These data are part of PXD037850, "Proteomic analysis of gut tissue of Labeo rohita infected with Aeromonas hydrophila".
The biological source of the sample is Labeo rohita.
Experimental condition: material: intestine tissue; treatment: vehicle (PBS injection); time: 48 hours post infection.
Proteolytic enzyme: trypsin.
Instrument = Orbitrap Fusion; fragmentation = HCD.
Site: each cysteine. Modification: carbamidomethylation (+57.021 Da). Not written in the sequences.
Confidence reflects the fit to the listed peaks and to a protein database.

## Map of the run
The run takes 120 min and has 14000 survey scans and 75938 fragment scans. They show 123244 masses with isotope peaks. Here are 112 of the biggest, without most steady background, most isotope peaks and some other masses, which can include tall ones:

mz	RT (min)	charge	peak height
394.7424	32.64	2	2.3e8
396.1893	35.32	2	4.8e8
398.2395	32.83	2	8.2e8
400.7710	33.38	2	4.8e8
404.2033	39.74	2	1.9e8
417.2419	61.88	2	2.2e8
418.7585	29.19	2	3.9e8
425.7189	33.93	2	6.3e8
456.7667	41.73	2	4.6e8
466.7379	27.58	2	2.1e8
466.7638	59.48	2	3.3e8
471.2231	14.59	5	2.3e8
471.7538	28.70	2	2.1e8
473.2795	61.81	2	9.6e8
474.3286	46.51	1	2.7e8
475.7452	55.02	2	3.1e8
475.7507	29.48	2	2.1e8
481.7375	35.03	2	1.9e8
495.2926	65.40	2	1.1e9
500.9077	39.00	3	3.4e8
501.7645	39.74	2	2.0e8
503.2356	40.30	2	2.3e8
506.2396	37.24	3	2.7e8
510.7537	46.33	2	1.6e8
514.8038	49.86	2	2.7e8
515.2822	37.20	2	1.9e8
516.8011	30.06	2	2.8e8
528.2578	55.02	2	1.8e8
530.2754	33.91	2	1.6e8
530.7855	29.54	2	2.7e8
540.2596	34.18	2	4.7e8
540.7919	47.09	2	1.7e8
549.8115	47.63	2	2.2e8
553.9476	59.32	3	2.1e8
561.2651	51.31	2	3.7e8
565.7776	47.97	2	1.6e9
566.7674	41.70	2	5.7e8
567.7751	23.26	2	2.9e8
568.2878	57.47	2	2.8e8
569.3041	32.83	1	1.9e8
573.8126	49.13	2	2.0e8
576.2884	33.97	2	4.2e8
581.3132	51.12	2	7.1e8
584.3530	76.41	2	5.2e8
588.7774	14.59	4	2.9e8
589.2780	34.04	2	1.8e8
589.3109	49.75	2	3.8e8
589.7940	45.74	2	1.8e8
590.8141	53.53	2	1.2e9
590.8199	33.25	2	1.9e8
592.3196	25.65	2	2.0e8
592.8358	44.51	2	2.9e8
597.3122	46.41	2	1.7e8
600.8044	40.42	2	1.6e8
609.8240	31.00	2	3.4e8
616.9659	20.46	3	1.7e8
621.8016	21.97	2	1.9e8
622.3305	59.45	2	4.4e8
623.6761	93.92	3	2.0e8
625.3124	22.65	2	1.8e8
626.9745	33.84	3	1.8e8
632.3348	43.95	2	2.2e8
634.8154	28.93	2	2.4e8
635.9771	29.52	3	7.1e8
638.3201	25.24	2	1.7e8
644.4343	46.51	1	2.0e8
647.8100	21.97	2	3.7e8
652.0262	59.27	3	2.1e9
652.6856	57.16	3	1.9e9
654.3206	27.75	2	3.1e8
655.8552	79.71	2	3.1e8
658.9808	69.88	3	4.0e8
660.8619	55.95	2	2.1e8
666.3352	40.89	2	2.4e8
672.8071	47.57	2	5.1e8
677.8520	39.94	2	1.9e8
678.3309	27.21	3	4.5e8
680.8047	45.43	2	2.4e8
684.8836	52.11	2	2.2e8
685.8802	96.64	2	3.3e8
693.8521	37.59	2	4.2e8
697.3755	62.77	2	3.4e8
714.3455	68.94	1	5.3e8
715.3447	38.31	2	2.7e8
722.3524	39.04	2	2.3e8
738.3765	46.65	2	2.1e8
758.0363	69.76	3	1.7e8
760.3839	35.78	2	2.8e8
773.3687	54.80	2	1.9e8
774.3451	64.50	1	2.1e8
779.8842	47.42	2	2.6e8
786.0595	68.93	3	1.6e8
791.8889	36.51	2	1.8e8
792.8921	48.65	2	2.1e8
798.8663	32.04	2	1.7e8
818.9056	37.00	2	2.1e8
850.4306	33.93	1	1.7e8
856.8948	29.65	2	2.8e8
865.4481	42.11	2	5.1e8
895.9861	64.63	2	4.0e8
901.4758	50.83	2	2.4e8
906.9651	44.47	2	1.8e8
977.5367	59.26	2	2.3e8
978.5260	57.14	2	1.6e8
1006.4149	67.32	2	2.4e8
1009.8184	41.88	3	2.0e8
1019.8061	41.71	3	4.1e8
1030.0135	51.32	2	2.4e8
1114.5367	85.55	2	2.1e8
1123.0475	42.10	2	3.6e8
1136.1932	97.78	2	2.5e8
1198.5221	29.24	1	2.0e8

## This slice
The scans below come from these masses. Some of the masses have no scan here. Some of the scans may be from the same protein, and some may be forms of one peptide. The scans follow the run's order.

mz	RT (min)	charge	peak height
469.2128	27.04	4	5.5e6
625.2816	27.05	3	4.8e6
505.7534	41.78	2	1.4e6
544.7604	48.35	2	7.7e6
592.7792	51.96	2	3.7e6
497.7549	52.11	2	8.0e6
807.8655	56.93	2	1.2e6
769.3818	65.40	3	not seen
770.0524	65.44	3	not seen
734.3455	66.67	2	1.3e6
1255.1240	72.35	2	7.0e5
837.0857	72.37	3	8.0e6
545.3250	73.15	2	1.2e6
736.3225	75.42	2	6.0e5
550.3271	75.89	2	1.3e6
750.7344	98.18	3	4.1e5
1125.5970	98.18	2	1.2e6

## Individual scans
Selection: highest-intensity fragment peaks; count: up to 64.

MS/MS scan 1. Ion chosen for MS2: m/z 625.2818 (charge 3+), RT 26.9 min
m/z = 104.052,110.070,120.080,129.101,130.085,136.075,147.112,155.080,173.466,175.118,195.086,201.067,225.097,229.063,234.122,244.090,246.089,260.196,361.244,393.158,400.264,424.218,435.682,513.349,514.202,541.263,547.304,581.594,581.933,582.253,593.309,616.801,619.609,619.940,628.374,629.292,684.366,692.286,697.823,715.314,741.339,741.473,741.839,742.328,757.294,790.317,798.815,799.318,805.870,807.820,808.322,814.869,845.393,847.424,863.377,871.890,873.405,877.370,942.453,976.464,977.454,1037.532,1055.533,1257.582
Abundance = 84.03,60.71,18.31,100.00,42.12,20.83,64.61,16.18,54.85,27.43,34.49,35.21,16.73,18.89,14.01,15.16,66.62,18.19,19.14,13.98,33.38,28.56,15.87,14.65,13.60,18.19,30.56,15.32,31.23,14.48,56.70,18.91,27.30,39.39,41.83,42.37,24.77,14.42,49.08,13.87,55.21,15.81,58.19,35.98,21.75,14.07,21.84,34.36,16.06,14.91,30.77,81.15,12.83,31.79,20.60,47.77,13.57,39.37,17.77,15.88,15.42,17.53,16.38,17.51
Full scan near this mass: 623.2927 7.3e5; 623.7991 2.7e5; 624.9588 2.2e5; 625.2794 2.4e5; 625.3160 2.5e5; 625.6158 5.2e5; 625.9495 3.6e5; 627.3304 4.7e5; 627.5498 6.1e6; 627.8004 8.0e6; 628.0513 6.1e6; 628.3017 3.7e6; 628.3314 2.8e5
Peptide call: MNFSHGSHEYHGETIK
Assignment confidence: almost certain, 99%
Fragment ions:
129.101  y1-H2O
104.052  M immonium
814.869  y14++
246.089  b2
147.112  y1
110.070  H immonium
741.839  y13++ 13C
741.339  y13++
697.823  y12++
871.890  y15++
629.292  y11++
130.085  y1-NH3
619.940  parent-NH3+++ 13C
195.086  internal HG
799.318  b14-NH3++
847.424  y7
581.933  y15+++ 13C
547.304  y5
424.218  y7++
619.609  parent-NH3+++
684.366  y6
798.815  b14-H2O++
757.294  b13++
136.075  Y immonium
863.377  y15-NH3++
361.244  y3
229.063  b2-NH3
120.080  F immonium
260.196  y2
1257.582  y11
225.097  internal SH
805.870  y14-H2O++
976.464  y8
581.594  y15+++
807.820  b14++
393.158  b3
514.202  b9++

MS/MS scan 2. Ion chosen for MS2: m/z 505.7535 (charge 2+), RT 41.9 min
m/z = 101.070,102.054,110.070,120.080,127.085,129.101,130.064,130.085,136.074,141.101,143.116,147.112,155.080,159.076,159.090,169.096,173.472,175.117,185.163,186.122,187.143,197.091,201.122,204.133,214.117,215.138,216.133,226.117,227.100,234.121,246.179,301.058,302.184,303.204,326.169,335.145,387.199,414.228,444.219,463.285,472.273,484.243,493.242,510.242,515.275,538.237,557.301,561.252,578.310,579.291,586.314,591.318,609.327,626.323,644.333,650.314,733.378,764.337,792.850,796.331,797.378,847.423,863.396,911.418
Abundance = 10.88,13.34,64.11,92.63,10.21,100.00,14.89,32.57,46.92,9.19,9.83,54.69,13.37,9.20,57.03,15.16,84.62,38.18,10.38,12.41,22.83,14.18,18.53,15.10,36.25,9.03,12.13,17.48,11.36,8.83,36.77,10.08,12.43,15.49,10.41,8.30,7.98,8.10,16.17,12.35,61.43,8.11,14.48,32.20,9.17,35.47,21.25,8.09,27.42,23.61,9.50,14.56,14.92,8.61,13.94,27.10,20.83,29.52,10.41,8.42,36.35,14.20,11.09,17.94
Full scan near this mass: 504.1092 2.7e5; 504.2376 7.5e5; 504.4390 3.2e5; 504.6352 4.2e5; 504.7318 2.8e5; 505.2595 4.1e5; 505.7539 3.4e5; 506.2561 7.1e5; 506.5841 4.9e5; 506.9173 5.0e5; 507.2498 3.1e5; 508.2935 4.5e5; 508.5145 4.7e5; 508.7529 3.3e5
Peptide call: VNFAM[+15.9949]EVGK
Assignment confidence: almost certain, 99%
Fragment ions:
129.101  y1-H2O
120.080  F immonium
147.112  y1
797.378  y7
214.117  b2
130.085  y1-NH3
650.314  y6
733.378  y7-CH4SO
911.418  y8
303.204  y3
204.133  y2
847.423  y8-CH4SO
197.091  b2-NH3
102.054  E immonium
186.122  a2
586.314  y6-CH4SO
515.275  y5-CH4SO
414.228  y4-H2O
561.252  b5-H2O

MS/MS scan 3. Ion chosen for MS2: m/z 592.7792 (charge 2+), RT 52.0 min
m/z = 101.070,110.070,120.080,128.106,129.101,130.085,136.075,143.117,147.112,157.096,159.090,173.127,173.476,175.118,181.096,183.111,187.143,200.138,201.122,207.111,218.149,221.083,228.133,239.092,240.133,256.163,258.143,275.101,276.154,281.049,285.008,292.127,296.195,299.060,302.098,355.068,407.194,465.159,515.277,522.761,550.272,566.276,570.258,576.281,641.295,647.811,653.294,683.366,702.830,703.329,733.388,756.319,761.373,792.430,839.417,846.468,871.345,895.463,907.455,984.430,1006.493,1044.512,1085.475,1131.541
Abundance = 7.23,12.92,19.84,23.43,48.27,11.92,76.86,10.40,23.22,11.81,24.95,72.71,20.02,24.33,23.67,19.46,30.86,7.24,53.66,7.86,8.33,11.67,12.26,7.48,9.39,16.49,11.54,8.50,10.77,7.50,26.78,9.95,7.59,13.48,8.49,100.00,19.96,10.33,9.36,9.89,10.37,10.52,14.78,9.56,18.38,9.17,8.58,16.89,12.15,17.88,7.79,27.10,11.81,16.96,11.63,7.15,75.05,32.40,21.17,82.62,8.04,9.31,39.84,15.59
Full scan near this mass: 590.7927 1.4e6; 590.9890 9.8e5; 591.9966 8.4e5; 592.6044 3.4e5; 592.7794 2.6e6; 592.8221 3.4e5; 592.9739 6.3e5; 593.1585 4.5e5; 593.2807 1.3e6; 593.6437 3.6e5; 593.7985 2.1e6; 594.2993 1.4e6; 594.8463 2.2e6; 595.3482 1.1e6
Peptide call: VTLDDAYMEK
Assignment confidence: almost certain, 99%
Fragment ions:
984.430  y8
136.075  Y immonium
871.345  y7
173.127  a2
201.122  b2
129.101  y1-H2O
1085.475  y9
756.319  y6
147.112  y1
407.194  y3
183.111  b2-H2O
641.295  y5
570.258  y4
130.085  y1-NH3
258.143  y2-H2O
276.154  y2
465.159  internal DDAY
302.098  internal DDA
296.195  b3-H2O

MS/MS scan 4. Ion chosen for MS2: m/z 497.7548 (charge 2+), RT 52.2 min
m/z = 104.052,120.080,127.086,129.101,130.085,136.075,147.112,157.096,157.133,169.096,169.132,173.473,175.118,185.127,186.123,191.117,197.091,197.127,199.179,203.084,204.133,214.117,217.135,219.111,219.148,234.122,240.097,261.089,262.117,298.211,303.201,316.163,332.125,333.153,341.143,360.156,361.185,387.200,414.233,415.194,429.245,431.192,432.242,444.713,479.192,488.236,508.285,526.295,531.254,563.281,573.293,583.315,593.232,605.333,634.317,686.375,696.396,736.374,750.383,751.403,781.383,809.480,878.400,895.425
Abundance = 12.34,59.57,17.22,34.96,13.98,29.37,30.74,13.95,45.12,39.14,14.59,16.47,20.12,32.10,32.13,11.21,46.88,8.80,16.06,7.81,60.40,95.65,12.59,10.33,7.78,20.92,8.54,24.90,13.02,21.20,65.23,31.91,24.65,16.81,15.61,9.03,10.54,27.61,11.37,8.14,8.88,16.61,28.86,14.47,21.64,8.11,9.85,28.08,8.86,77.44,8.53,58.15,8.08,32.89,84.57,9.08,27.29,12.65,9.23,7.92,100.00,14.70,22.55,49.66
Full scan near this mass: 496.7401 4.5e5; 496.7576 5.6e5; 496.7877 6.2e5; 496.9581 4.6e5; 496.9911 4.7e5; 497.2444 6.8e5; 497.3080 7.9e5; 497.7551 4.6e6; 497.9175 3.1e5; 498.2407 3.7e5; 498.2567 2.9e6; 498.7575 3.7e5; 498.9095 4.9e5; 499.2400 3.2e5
Against scan 2, the neutral mass is about 16.00 Da lighter. Recurring here: scan 2's b2, y1, y2 and y3. Shifted by that mass: that scan's y6 to 634.317, y7 to 781.383, y8 to 895.425.
Peptide call: VNFAMEVGK
Assignment confidence: almost certain, 99%
Fragment ions:
781.383  y7
214.117  b2
634.317  y6
563.281  y5
303.201  y3
204.133  y2
120.080  F immonium
895.425  y8
197.091  b2-NH3
129.101  y1-H2O
186.123  a2
147.112  y1
432.242  y4
261.089  internal ME
332.125  internal AME
878.400  y8-NH3
479.192  internal FAME
234.122  internal NF-CO
333.153  internal NFA
431.192  internal AMEV
130.085  y1-NH3
157.096  internal VG
262.117  internal NF
104.052  M immonium
414.233  y4-H2O
191.117  internal FA-CO
361.185  b3
219.111  internal FA
360.156  internal MEV
415.194  b4-NH3
203.084  internal AM
Further peaks fit a co-eluting peptide: AILLGPPGAGK (2+, m/z 497.31): b2 185.127, b3 298.211, y5 429.245, y6 526.295, y7 583.315, y8 696.396, y9 809.480

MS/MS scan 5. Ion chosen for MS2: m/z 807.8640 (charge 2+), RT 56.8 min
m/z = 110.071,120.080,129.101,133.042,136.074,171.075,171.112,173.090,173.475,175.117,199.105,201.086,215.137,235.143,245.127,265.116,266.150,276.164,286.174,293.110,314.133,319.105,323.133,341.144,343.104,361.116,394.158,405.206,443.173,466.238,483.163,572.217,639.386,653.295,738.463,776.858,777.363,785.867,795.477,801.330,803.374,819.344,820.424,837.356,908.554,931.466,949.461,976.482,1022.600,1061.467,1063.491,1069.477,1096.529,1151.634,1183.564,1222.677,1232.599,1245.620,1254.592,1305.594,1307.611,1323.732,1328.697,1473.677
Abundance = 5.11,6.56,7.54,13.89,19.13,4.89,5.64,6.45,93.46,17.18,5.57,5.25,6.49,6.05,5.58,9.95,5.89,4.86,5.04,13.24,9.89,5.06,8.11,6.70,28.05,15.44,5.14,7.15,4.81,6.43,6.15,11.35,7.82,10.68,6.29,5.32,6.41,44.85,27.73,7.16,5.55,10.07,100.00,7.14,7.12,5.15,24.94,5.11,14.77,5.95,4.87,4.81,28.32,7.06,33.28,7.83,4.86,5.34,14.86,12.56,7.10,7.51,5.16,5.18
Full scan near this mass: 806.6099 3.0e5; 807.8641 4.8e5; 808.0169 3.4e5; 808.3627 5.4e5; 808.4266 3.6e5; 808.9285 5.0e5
Peptide call: EACASFEPGSIQYR
Assignment confidence: almost certain, 99%
Fragment ions:
820.424  y7
1183.564  y10
1096.529  y9
343.104  b3-H2O
949.461  y8
136.074  Y immonium
175.117  y1
361.116  b3
1254.592  y11
133.042  C(cam) immonium
120.080  F immonium
173.090  a2
466.238  y3
201.086  b2
931.466  y8-H2O
319.105  internal CAS

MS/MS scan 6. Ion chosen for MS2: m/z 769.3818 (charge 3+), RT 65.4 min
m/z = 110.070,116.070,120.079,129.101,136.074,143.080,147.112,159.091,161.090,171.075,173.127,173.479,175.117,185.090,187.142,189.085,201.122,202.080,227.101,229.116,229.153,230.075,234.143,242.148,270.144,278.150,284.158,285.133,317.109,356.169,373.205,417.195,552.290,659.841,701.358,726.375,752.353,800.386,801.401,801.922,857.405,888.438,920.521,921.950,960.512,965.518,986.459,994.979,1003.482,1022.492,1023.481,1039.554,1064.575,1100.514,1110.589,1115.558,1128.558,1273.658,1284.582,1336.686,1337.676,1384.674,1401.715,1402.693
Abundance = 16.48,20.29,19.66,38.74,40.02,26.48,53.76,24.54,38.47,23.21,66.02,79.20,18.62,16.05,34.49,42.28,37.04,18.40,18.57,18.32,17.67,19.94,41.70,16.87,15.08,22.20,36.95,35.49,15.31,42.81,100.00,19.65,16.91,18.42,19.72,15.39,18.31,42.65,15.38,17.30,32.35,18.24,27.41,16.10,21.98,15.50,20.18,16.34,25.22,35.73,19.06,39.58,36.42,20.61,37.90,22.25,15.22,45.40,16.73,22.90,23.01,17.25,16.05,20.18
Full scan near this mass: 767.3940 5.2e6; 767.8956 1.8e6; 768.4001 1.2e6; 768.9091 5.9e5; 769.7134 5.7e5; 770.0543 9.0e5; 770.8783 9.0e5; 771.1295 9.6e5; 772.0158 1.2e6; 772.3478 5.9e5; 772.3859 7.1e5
Peptide call: STLDNSSTVQYAGNVHQLLMK
Assignment confidence: highly likely, 90%
Fragment ions:
147.112  y1
1273.658  y11
189.085  b2
136.074  Y immonium
1039.554  y9
129.101  y1-H2O
161.090  a2
1110.589  y10
284.158  b3-H2O
171.075  b2-H2O
278.150  y2
701.358  y12++
417.195  b4
888.438  y16++
1384.674  y12-NH3
110.070  H immonium
1401.715  y12
965.518  y8-NH3

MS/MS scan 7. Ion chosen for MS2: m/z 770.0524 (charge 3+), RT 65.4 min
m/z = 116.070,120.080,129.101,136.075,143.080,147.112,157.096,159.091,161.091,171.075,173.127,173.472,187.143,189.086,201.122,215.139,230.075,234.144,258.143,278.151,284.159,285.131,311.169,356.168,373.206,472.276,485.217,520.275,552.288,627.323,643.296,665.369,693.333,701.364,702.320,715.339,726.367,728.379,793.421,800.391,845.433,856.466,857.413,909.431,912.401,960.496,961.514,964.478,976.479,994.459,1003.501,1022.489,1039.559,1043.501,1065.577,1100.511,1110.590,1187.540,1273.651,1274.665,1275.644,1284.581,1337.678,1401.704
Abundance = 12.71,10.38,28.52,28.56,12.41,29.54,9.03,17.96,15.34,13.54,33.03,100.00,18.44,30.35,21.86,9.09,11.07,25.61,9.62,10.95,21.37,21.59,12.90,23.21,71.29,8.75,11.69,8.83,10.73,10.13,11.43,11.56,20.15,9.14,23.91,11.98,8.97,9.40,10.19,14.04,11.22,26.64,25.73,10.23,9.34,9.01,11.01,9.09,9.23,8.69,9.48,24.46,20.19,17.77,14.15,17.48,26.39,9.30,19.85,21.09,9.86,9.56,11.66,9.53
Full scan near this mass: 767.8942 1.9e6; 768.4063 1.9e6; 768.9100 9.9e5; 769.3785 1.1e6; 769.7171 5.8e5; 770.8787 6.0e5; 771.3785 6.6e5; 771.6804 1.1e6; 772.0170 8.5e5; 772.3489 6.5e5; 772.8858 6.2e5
Peptide call: STLDNSSTVQYAGNVHQLLMK selected as M+2
Assignment confidence: about even, 55%
Other possibilities: STLDN[+0.9840]SSTVQYAGNVHQLLMK selected as M+1 (less likely, 35%)
Fragment ions (first sequence):
189.086  b2
147.112  y1
136.075  Y immonium
129.101  y1-H2O
1110.590  y10
284.159  b3-H2O
1274.665  y11 13C
1039.559  y9
1273.651  y11
161.091  a2
171.075  b2-H2O
278.151  y2
1401.704  y12
701.364  y12++
520.275  y9++
994.459  y18-NH3++

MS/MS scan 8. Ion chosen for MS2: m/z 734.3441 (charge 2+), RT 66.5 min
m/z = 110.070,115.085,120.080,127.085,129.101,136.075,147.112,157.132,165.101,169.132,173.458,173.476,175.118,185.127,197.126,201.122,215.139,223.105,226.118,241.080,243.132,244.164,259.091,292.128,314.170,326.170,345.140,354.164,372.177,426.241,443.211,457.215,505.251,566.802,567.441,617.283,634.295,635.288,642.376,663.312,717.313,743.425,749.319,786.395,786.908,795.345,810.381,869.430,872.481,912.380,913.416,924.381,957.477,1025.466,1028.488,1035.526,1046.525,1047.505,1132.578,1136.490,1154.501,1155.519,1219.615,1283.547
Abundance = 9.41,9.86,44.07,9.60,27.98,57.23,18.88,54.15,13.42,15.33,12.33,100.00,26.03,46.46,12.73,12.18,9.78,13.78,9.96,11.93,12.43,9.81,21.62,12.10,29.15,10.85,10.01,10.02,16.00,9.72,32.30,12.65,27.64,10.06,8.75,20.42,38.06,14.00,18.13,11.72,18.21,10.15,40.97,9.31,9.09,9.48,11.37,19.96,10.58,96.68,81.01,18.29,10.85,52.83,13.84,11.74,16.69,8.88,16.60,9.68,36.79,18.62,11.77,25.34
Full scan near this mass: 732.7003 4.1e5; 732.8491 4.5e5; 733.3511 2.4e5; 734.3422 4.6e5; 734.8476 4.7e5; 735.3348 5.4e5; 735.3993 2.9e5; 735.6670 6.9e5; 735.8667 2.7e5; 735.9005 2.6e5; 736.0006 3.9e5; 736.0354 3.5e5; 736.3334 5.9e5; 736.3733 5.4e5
Peptide call: ALEELYDEGLCR
Assignment confidence: almost certain, 99%
Fragment ions:
912.380  y7
136.075  Y immonium
157.132  a2
1025.466  y8
185.127  b2
749.319  y6
634.295  y5
1154.501  y9
443.211  b4
314.170  b3
505.251  y4
175.118  y1
1283.547  y10
259.091  internal EE
243.132  internal LE
241.080  internal EE-H2O
215.139  internal LE-CO
1136.490  y9-H2O

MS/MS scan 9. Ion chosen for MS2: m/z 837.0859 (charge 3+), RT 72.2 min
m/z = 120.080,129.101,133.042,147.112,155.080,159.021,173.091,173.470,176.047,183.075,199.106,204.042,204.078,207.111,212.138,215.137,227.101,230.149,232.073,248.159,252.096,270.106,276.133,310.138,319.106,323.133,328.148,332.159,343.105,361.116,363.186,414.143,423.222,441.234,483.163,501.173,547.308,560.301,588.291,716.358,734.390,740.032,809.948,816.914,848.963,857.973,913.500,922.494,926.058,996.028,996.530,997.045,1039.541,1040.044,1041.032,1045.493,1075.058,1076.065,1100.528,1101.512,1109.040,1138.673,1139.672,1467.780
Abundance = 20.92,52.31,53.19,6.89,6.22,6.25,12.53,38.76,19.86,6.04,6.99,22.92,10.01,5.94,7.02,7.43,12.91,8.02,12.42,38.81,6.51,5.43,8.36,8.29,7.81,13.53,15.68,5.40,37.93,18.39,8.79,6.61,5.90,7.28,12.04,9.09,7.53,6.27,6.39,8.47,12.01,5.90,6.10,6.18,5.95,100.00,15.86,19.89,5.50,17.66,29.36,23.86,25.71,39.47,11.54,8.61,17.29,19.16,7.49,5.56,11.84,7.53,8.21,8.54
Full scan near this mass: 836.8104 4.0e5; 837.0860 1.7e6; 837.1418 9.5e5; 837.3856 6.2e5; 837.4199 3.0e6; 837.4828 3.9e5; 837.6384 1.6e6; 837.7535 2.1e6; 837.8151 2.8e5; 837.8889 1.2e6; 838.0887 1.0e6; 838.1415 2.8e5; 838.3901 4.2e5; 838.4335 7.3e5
Peptide call: EACASFEPGSIQYRPVGIALDTK
Assignment confidence: highly likely, 90%
Fragment ions:
857.973  y16++
133.042  C(cam) immonium
129.101  y1-H2O
1040.044  y19++ 13C
248.159  y2
343.105  b3-H2O
996.530  y18++ 13C
1039.541  y19++
120.080  F immonium
922.494  y17++
361.116  b3
996.028  y18++
1075.058  y20++
173.091  a2
501.173  b5-H2O
363.186  y3
230.149  y2-H2O
319.106  internal CAS
547.308  y5
147.112  y1
414.143  b4-H2O
183.075  b2-H2O
848.963  y16-H2O++

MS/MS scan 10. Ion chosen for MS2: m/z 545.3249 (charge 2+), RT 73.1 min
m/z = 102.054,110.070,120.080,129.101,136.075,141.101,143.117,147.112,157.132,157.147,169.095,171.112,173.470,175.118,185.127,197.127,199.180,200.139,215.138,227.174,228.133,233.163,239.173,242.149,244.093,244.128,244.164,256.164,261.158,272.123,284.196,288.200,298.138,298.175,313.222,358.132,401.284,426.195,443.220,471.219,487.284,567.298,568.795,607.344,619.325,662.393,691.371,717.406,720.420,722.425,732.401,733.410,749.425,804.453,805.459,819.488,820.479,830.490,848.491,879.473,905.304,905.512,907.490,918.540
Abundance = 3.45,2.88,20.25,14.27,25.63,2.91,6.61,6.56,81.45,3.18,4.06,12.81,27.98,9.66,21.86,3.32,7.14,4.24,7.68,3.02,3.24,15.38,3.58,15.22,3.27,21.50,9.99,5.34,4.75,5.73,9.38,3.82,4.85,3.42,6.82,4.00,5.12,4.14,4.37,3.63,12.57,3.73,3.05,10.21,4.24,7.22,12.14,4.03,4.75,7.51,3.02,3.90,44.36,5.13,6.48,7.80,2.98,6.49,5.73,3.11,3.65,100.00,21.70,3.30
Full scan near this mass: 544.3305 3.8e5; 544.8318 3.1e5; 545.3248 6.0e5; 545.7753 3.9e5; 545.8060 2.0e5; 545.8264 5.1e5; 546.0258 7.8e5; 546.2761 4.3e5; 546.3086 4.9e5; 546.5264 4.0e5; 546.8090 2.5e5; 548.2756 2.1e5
Peptide call: AIGVSNFLIR
Assignment confidence: almost certain, 99%
Fragment ions:
905.512  y8
157.132  a2
749.425  y6
185.127  b2
244.128  internal GVS
120.080  F immonium
233.163  internal FL-CO
242.149  b3
171.112  internal IG
175.118  y1
662.393  y5
199.180  internal LI-CO
143.117  internal IG-CO
848.491  y7
401.284  y3
261.158  internal FL
288.200  y2
732.401  y6-NH3
227.174  internal LI
Further peaks fit a co-eluting peptide: GGENIYPAEIEQFLHTHPK (4+, m/z 545.78): y1 147.112, y2 244.164, b4 358.132, b5 471.219, y5 619.325, y7 879.473

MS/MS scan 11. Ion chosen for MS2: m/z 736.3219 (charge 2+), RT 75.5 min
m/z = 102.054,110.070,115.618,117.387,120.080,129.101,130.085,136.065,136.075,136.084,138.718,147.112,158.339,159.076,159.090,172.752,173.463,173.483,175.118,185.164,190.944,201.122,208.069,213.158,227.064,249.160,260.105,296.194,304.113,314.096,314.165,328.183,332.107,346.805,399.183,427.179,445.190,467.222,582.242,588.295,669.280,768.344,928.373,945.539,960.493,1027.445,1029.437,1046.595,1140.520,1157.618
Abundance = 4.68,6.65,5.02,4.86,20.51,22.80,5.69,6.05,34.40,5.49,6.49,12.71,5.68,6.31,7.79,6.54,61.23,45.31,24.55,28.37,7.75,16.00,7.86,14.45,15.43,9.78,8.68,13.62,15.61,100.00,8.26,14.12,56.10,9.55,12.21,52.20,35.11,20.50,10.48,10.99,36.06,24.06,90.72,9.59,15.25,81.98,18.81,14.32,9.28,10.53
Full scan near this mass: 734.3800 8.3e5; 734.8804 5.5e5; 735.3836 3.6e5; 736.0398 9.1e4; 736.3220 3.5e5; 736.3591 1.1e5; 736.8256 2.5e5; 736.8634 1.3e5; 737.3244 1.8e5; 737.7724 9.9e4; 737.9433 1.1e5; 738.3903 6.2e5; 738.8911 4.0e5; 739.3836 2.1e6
Peptide call: [+42.0106]-SDSLVCVSDYER
Assignment confidence: almost certain, 99%
Fragment ions:
314.096  b3-H2O
928.373  y7
1027.445  y8
332.107  b3
427.179  b4-H2O
669.280  y5
445.190  b4
136.075  Y immonium
185.164  internal LV-CO
175.118  y1
768.344  y6
467.222  y3
201.122  internal SL
304.113  a3
227.064  b2-H2O
213.158  internal LV
582.242  y4
1140.520  y9
260.105  internal VC
102.054  a1

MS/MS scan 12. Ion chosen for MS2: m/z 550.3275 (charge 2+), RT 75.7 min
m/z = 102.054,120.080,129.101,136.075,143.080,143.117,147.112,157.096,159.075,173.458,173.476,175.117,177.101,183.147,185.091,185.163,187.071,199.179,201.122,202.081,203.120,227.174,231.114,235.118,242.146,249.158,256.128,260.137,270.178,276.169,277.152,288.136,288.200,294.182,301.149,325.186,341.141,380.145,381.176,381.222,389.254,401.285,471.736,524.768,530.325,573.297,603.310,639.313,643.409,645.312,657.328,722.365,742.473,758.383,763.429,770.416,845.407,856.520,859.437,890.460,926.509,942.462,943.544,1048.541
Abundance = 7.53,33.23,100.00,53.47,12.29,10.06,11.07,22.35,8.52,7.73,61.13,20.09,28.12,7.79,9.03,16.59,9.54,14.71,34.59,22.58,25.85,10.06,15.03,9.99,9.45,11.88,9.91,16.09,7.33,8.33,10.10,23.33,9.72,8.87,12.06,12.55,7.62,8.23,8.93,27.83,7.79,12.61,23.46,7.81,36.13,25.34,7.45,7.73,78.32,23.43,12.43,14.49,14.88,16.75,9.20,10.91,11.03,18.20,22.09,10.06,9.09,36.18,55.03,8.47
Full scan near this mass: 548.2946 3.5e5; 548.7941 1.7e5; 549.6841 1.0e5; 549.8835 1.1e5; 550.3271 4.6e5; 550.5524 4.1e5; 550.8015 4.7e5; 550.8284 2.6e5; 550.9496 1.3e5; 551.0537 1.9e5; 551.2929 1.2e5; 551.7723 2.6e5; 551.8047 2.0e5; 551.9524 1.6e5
Peptide call: GVSNVLEILR
Assignment confidence: almost certain, 99%
Fragment ions:
129.101  a2
643.409  y5
943.544  y8
530.325  y4
157.096  b2
175.117  y1
856.520  y7
742.473  y6
401.285  y3
301.149  internal VSN
288.200  y2
341.141  b4-NH3
102.054  E immonium

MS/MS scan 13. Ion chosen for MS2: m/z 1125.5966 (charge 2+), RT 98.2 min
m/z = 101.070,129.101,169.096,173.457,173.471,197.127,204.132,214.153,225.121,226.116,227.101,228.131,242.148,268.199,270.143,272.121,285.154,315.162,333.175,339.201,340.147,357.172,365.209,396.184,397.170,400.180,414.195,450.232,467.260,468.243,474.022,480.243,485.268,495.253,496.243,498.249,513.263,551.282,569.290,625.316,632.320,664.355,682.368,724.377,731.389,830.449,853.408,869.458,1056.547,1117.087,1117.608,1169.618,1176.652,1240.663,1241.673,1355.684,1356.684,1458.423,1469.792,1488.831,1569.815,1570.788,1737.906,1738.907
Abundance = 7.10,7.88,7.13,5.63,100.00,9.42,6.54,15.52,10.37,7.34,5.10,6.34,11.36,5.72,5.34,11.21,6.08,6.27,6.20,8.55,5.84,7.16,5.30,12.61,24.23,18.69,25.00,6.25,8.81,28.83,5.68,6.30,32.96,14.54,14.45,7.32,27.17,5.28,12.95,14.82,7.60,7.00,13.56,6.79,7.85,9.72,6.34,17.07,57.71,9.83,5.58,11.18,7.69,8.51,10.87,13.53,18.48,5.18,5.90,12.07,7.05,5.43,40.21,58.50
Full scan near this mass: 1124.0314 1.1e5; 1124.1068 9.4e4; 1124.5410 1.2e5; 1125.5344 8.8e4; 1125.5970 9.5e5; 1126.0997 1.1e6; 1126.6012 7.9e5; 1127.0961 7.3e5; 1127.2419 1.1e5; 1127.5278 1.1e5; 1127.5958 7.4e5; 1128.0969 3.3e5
Peptide call: QLDGVPATIDALPEVVEAVEGK
Assignment confidence: almost certain, 99%
Fragment ions:
1738.907  y17 13C
1056.547  y10
1737.906  y17
485.268  y5-H2O
513.263  b5
414.195  b4
397.170  b4-NH3
1356.684  y13 13C
869.458  y17++
214.153  a2
625.316  internal PEVVEA
495.253  b5-H2O
496.243  b5-NH3
1355.684  y13
569.290  internal PATIDA
396.184  b4-H2O
242.148  b2
272.121  internal DGV
1169.618  y11
1241.673  y12 13C
225.121  b2-NH3
1117.087  parent-NH3++
830.449  y8
197.127  internal VP
1240.663  y12
129.101  y1-H2O
731.389  y7
632.320  y6
498.249  internal PATID
357.172  b3
169.096  internal PA
101.070  a1
1569.815  y15
204.132  y2
315.162  y3-H2O
333.175  y3
340.147  b3-NH3
270.143  internal PAT
227.101  internal PE

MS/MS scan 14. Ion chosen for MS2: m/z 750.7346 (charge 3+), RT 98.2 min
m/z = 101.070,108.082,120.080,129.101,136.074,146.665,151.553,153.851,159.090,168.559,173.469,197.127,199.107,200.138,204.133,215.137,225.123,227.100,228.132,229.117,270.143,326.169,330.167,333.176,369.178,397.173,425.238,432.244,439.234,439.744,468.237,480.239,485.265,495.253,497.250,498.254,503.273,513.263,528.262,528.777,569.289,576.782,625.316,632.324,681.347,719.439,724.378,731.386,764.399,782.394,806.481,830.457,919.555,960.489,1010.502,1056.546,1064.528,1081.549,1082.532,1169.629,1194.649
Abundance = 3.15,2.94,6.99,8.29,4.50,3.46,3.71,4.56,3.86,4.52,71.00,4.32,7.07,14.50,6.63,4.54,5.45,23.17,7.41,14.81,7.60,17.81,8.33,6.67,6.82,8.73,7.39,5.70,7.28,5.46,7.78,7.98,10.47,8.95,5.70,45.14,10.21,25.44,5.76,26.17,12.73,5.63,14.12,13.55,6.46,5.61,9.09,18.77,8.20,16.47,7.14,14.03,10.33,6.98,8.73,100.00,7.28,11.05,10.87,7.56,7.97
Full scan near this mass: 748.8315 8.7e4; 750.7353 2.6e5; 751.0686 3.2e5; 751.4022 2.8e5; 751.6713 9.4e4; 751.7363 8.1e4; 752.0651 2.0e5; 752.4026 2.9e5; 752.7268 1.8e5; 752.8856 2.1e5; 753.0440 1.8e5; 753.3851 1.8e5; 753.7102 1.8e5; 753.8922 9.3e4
The same neutral mass as scan 13, in a different charge state and at about the same time. Recurring here: that scan's b5, y2, y3, y6, y7, y8, y10 and y11.
Peptide call: QLDGVPATIDALPEVVEAVEGK
Assignment confidence: almost certain, 99%
Fragment ions:
1056.546  y10
498.254  internal PATID
528.777  y10++
513.263  b5
227.100  internal PE
731.386  y7
326.169  internal PEV
782.394  b8
229.117  internal LD
625.316  internal PEVVEA
830.457  y8
632.324  y6
569.289  internal PATIDA
1081.549  b11
485.265  y5-H2O
503.273  y5
495.253  b5-H2O
397.173  b4-NH3
1010.502  b10
129.101  y1-H2O
764.399  b8-H2O
1194.649  b12
270.143  internal PAT
1169.629  y11
425.238  internal PEVV
1064.528  b11-NH3
199.107  internal PE-CO
333.176  y3
204.133  y2
681.347  b7
432.244  y4
225.123  b2-NH3
215.137  internal TI
197.127  internal VP
101.070  a1

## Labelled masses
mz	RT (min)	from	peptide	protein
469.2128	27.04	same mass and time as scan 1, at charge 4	MNFSHGSHEYHGETIK	Pyruvate kinase (A0ABQ8LST0)
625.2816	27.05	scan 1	MNFSHGSHEYHGETIK	Pyruvate kinase (A0ABQ8LST0)
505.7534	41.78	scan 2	VNFAM[+15.9949]EVGK	Pyruvate kinase (A0ABQ8LST0)
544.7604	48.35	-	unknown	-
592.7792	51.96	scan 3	VTLDDAYMEK	Pyruvate kinase (A0ABQ8LST0)
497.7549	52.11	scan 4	VNFAMEVGK	Pyruvate kinase (A0ABQ8LST0)
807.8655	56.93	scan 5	EACASFEPGSIQYR	Pyruvate kinase (A0ABQ8LST0)
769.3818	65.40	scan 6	STLDNSSTVQYAGNVHQLLMK	Microtubule-associated s 1A 1B light chain (A0A498MSG3)
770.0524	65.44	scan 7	STLDNSSTVQYAGNVHQLLMK selected as M+2 (uncertain)	Microtubule-associated s 1A 1B light chain (A0A498MSG3)
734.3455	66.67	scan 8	ALEELYDEGLCR	Oxidoreductase (A0ABQ8MWR9)
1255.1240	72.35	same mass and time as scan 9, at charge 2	EACASFEPGSIQYRPVGIALDTK	Pyruvate kinase (A0ABQ8LST0)
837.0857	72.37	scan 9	EACASFEPGSIQYRPVGIALDTK	Pyruvate kinase (A0ABQ8LST0)
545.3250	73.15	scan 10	AIGVSNFLIR	Oxidoreductase (A0ABQ8MWR9)
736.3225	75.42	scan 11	[+42.0106]-SDSLVCVSDYER	(S)-2-hydroxy-acid oxidase (A0A498MC15)
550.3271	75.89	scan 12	GVSNVLEILR	(S)-2-hydroxy-acid oxidase (A0A498MC15)
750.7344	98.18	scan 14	QLDGVPATIDALPEVVEAVEGK	(S)-2-hydroxy-acid oxidase (A0A498MC15)
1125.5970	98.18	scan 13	QLDGVPATIDALPEVVEAVEGK	(S)-2-hydroxy-acid oxidase (A0A498MC15)

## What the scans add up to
- Scans 1, 2, 3, 4, 5 and 9: 5 peptides of Pyruvate kinase (H4Q32_013535, A0ABQ8LST0). These scans cover residues 251-266, 270-292, 319-328 and 630-638 of its 671 residues.
- Scans 8 and 10: 2 peptides of Oxidoreductase (H4Q32_003729, A0ABQ8MWR9). These scans cover residues 139-160 of its 616 residues.
- Scans 11, 12, 13 and 14: 3 peptides of (S)-2-hydroxy-acid oxidase (ROHU_007677, A0A498MC15). These scans cover residues 2-13, 264-285 and 328-337 of its 429 residues.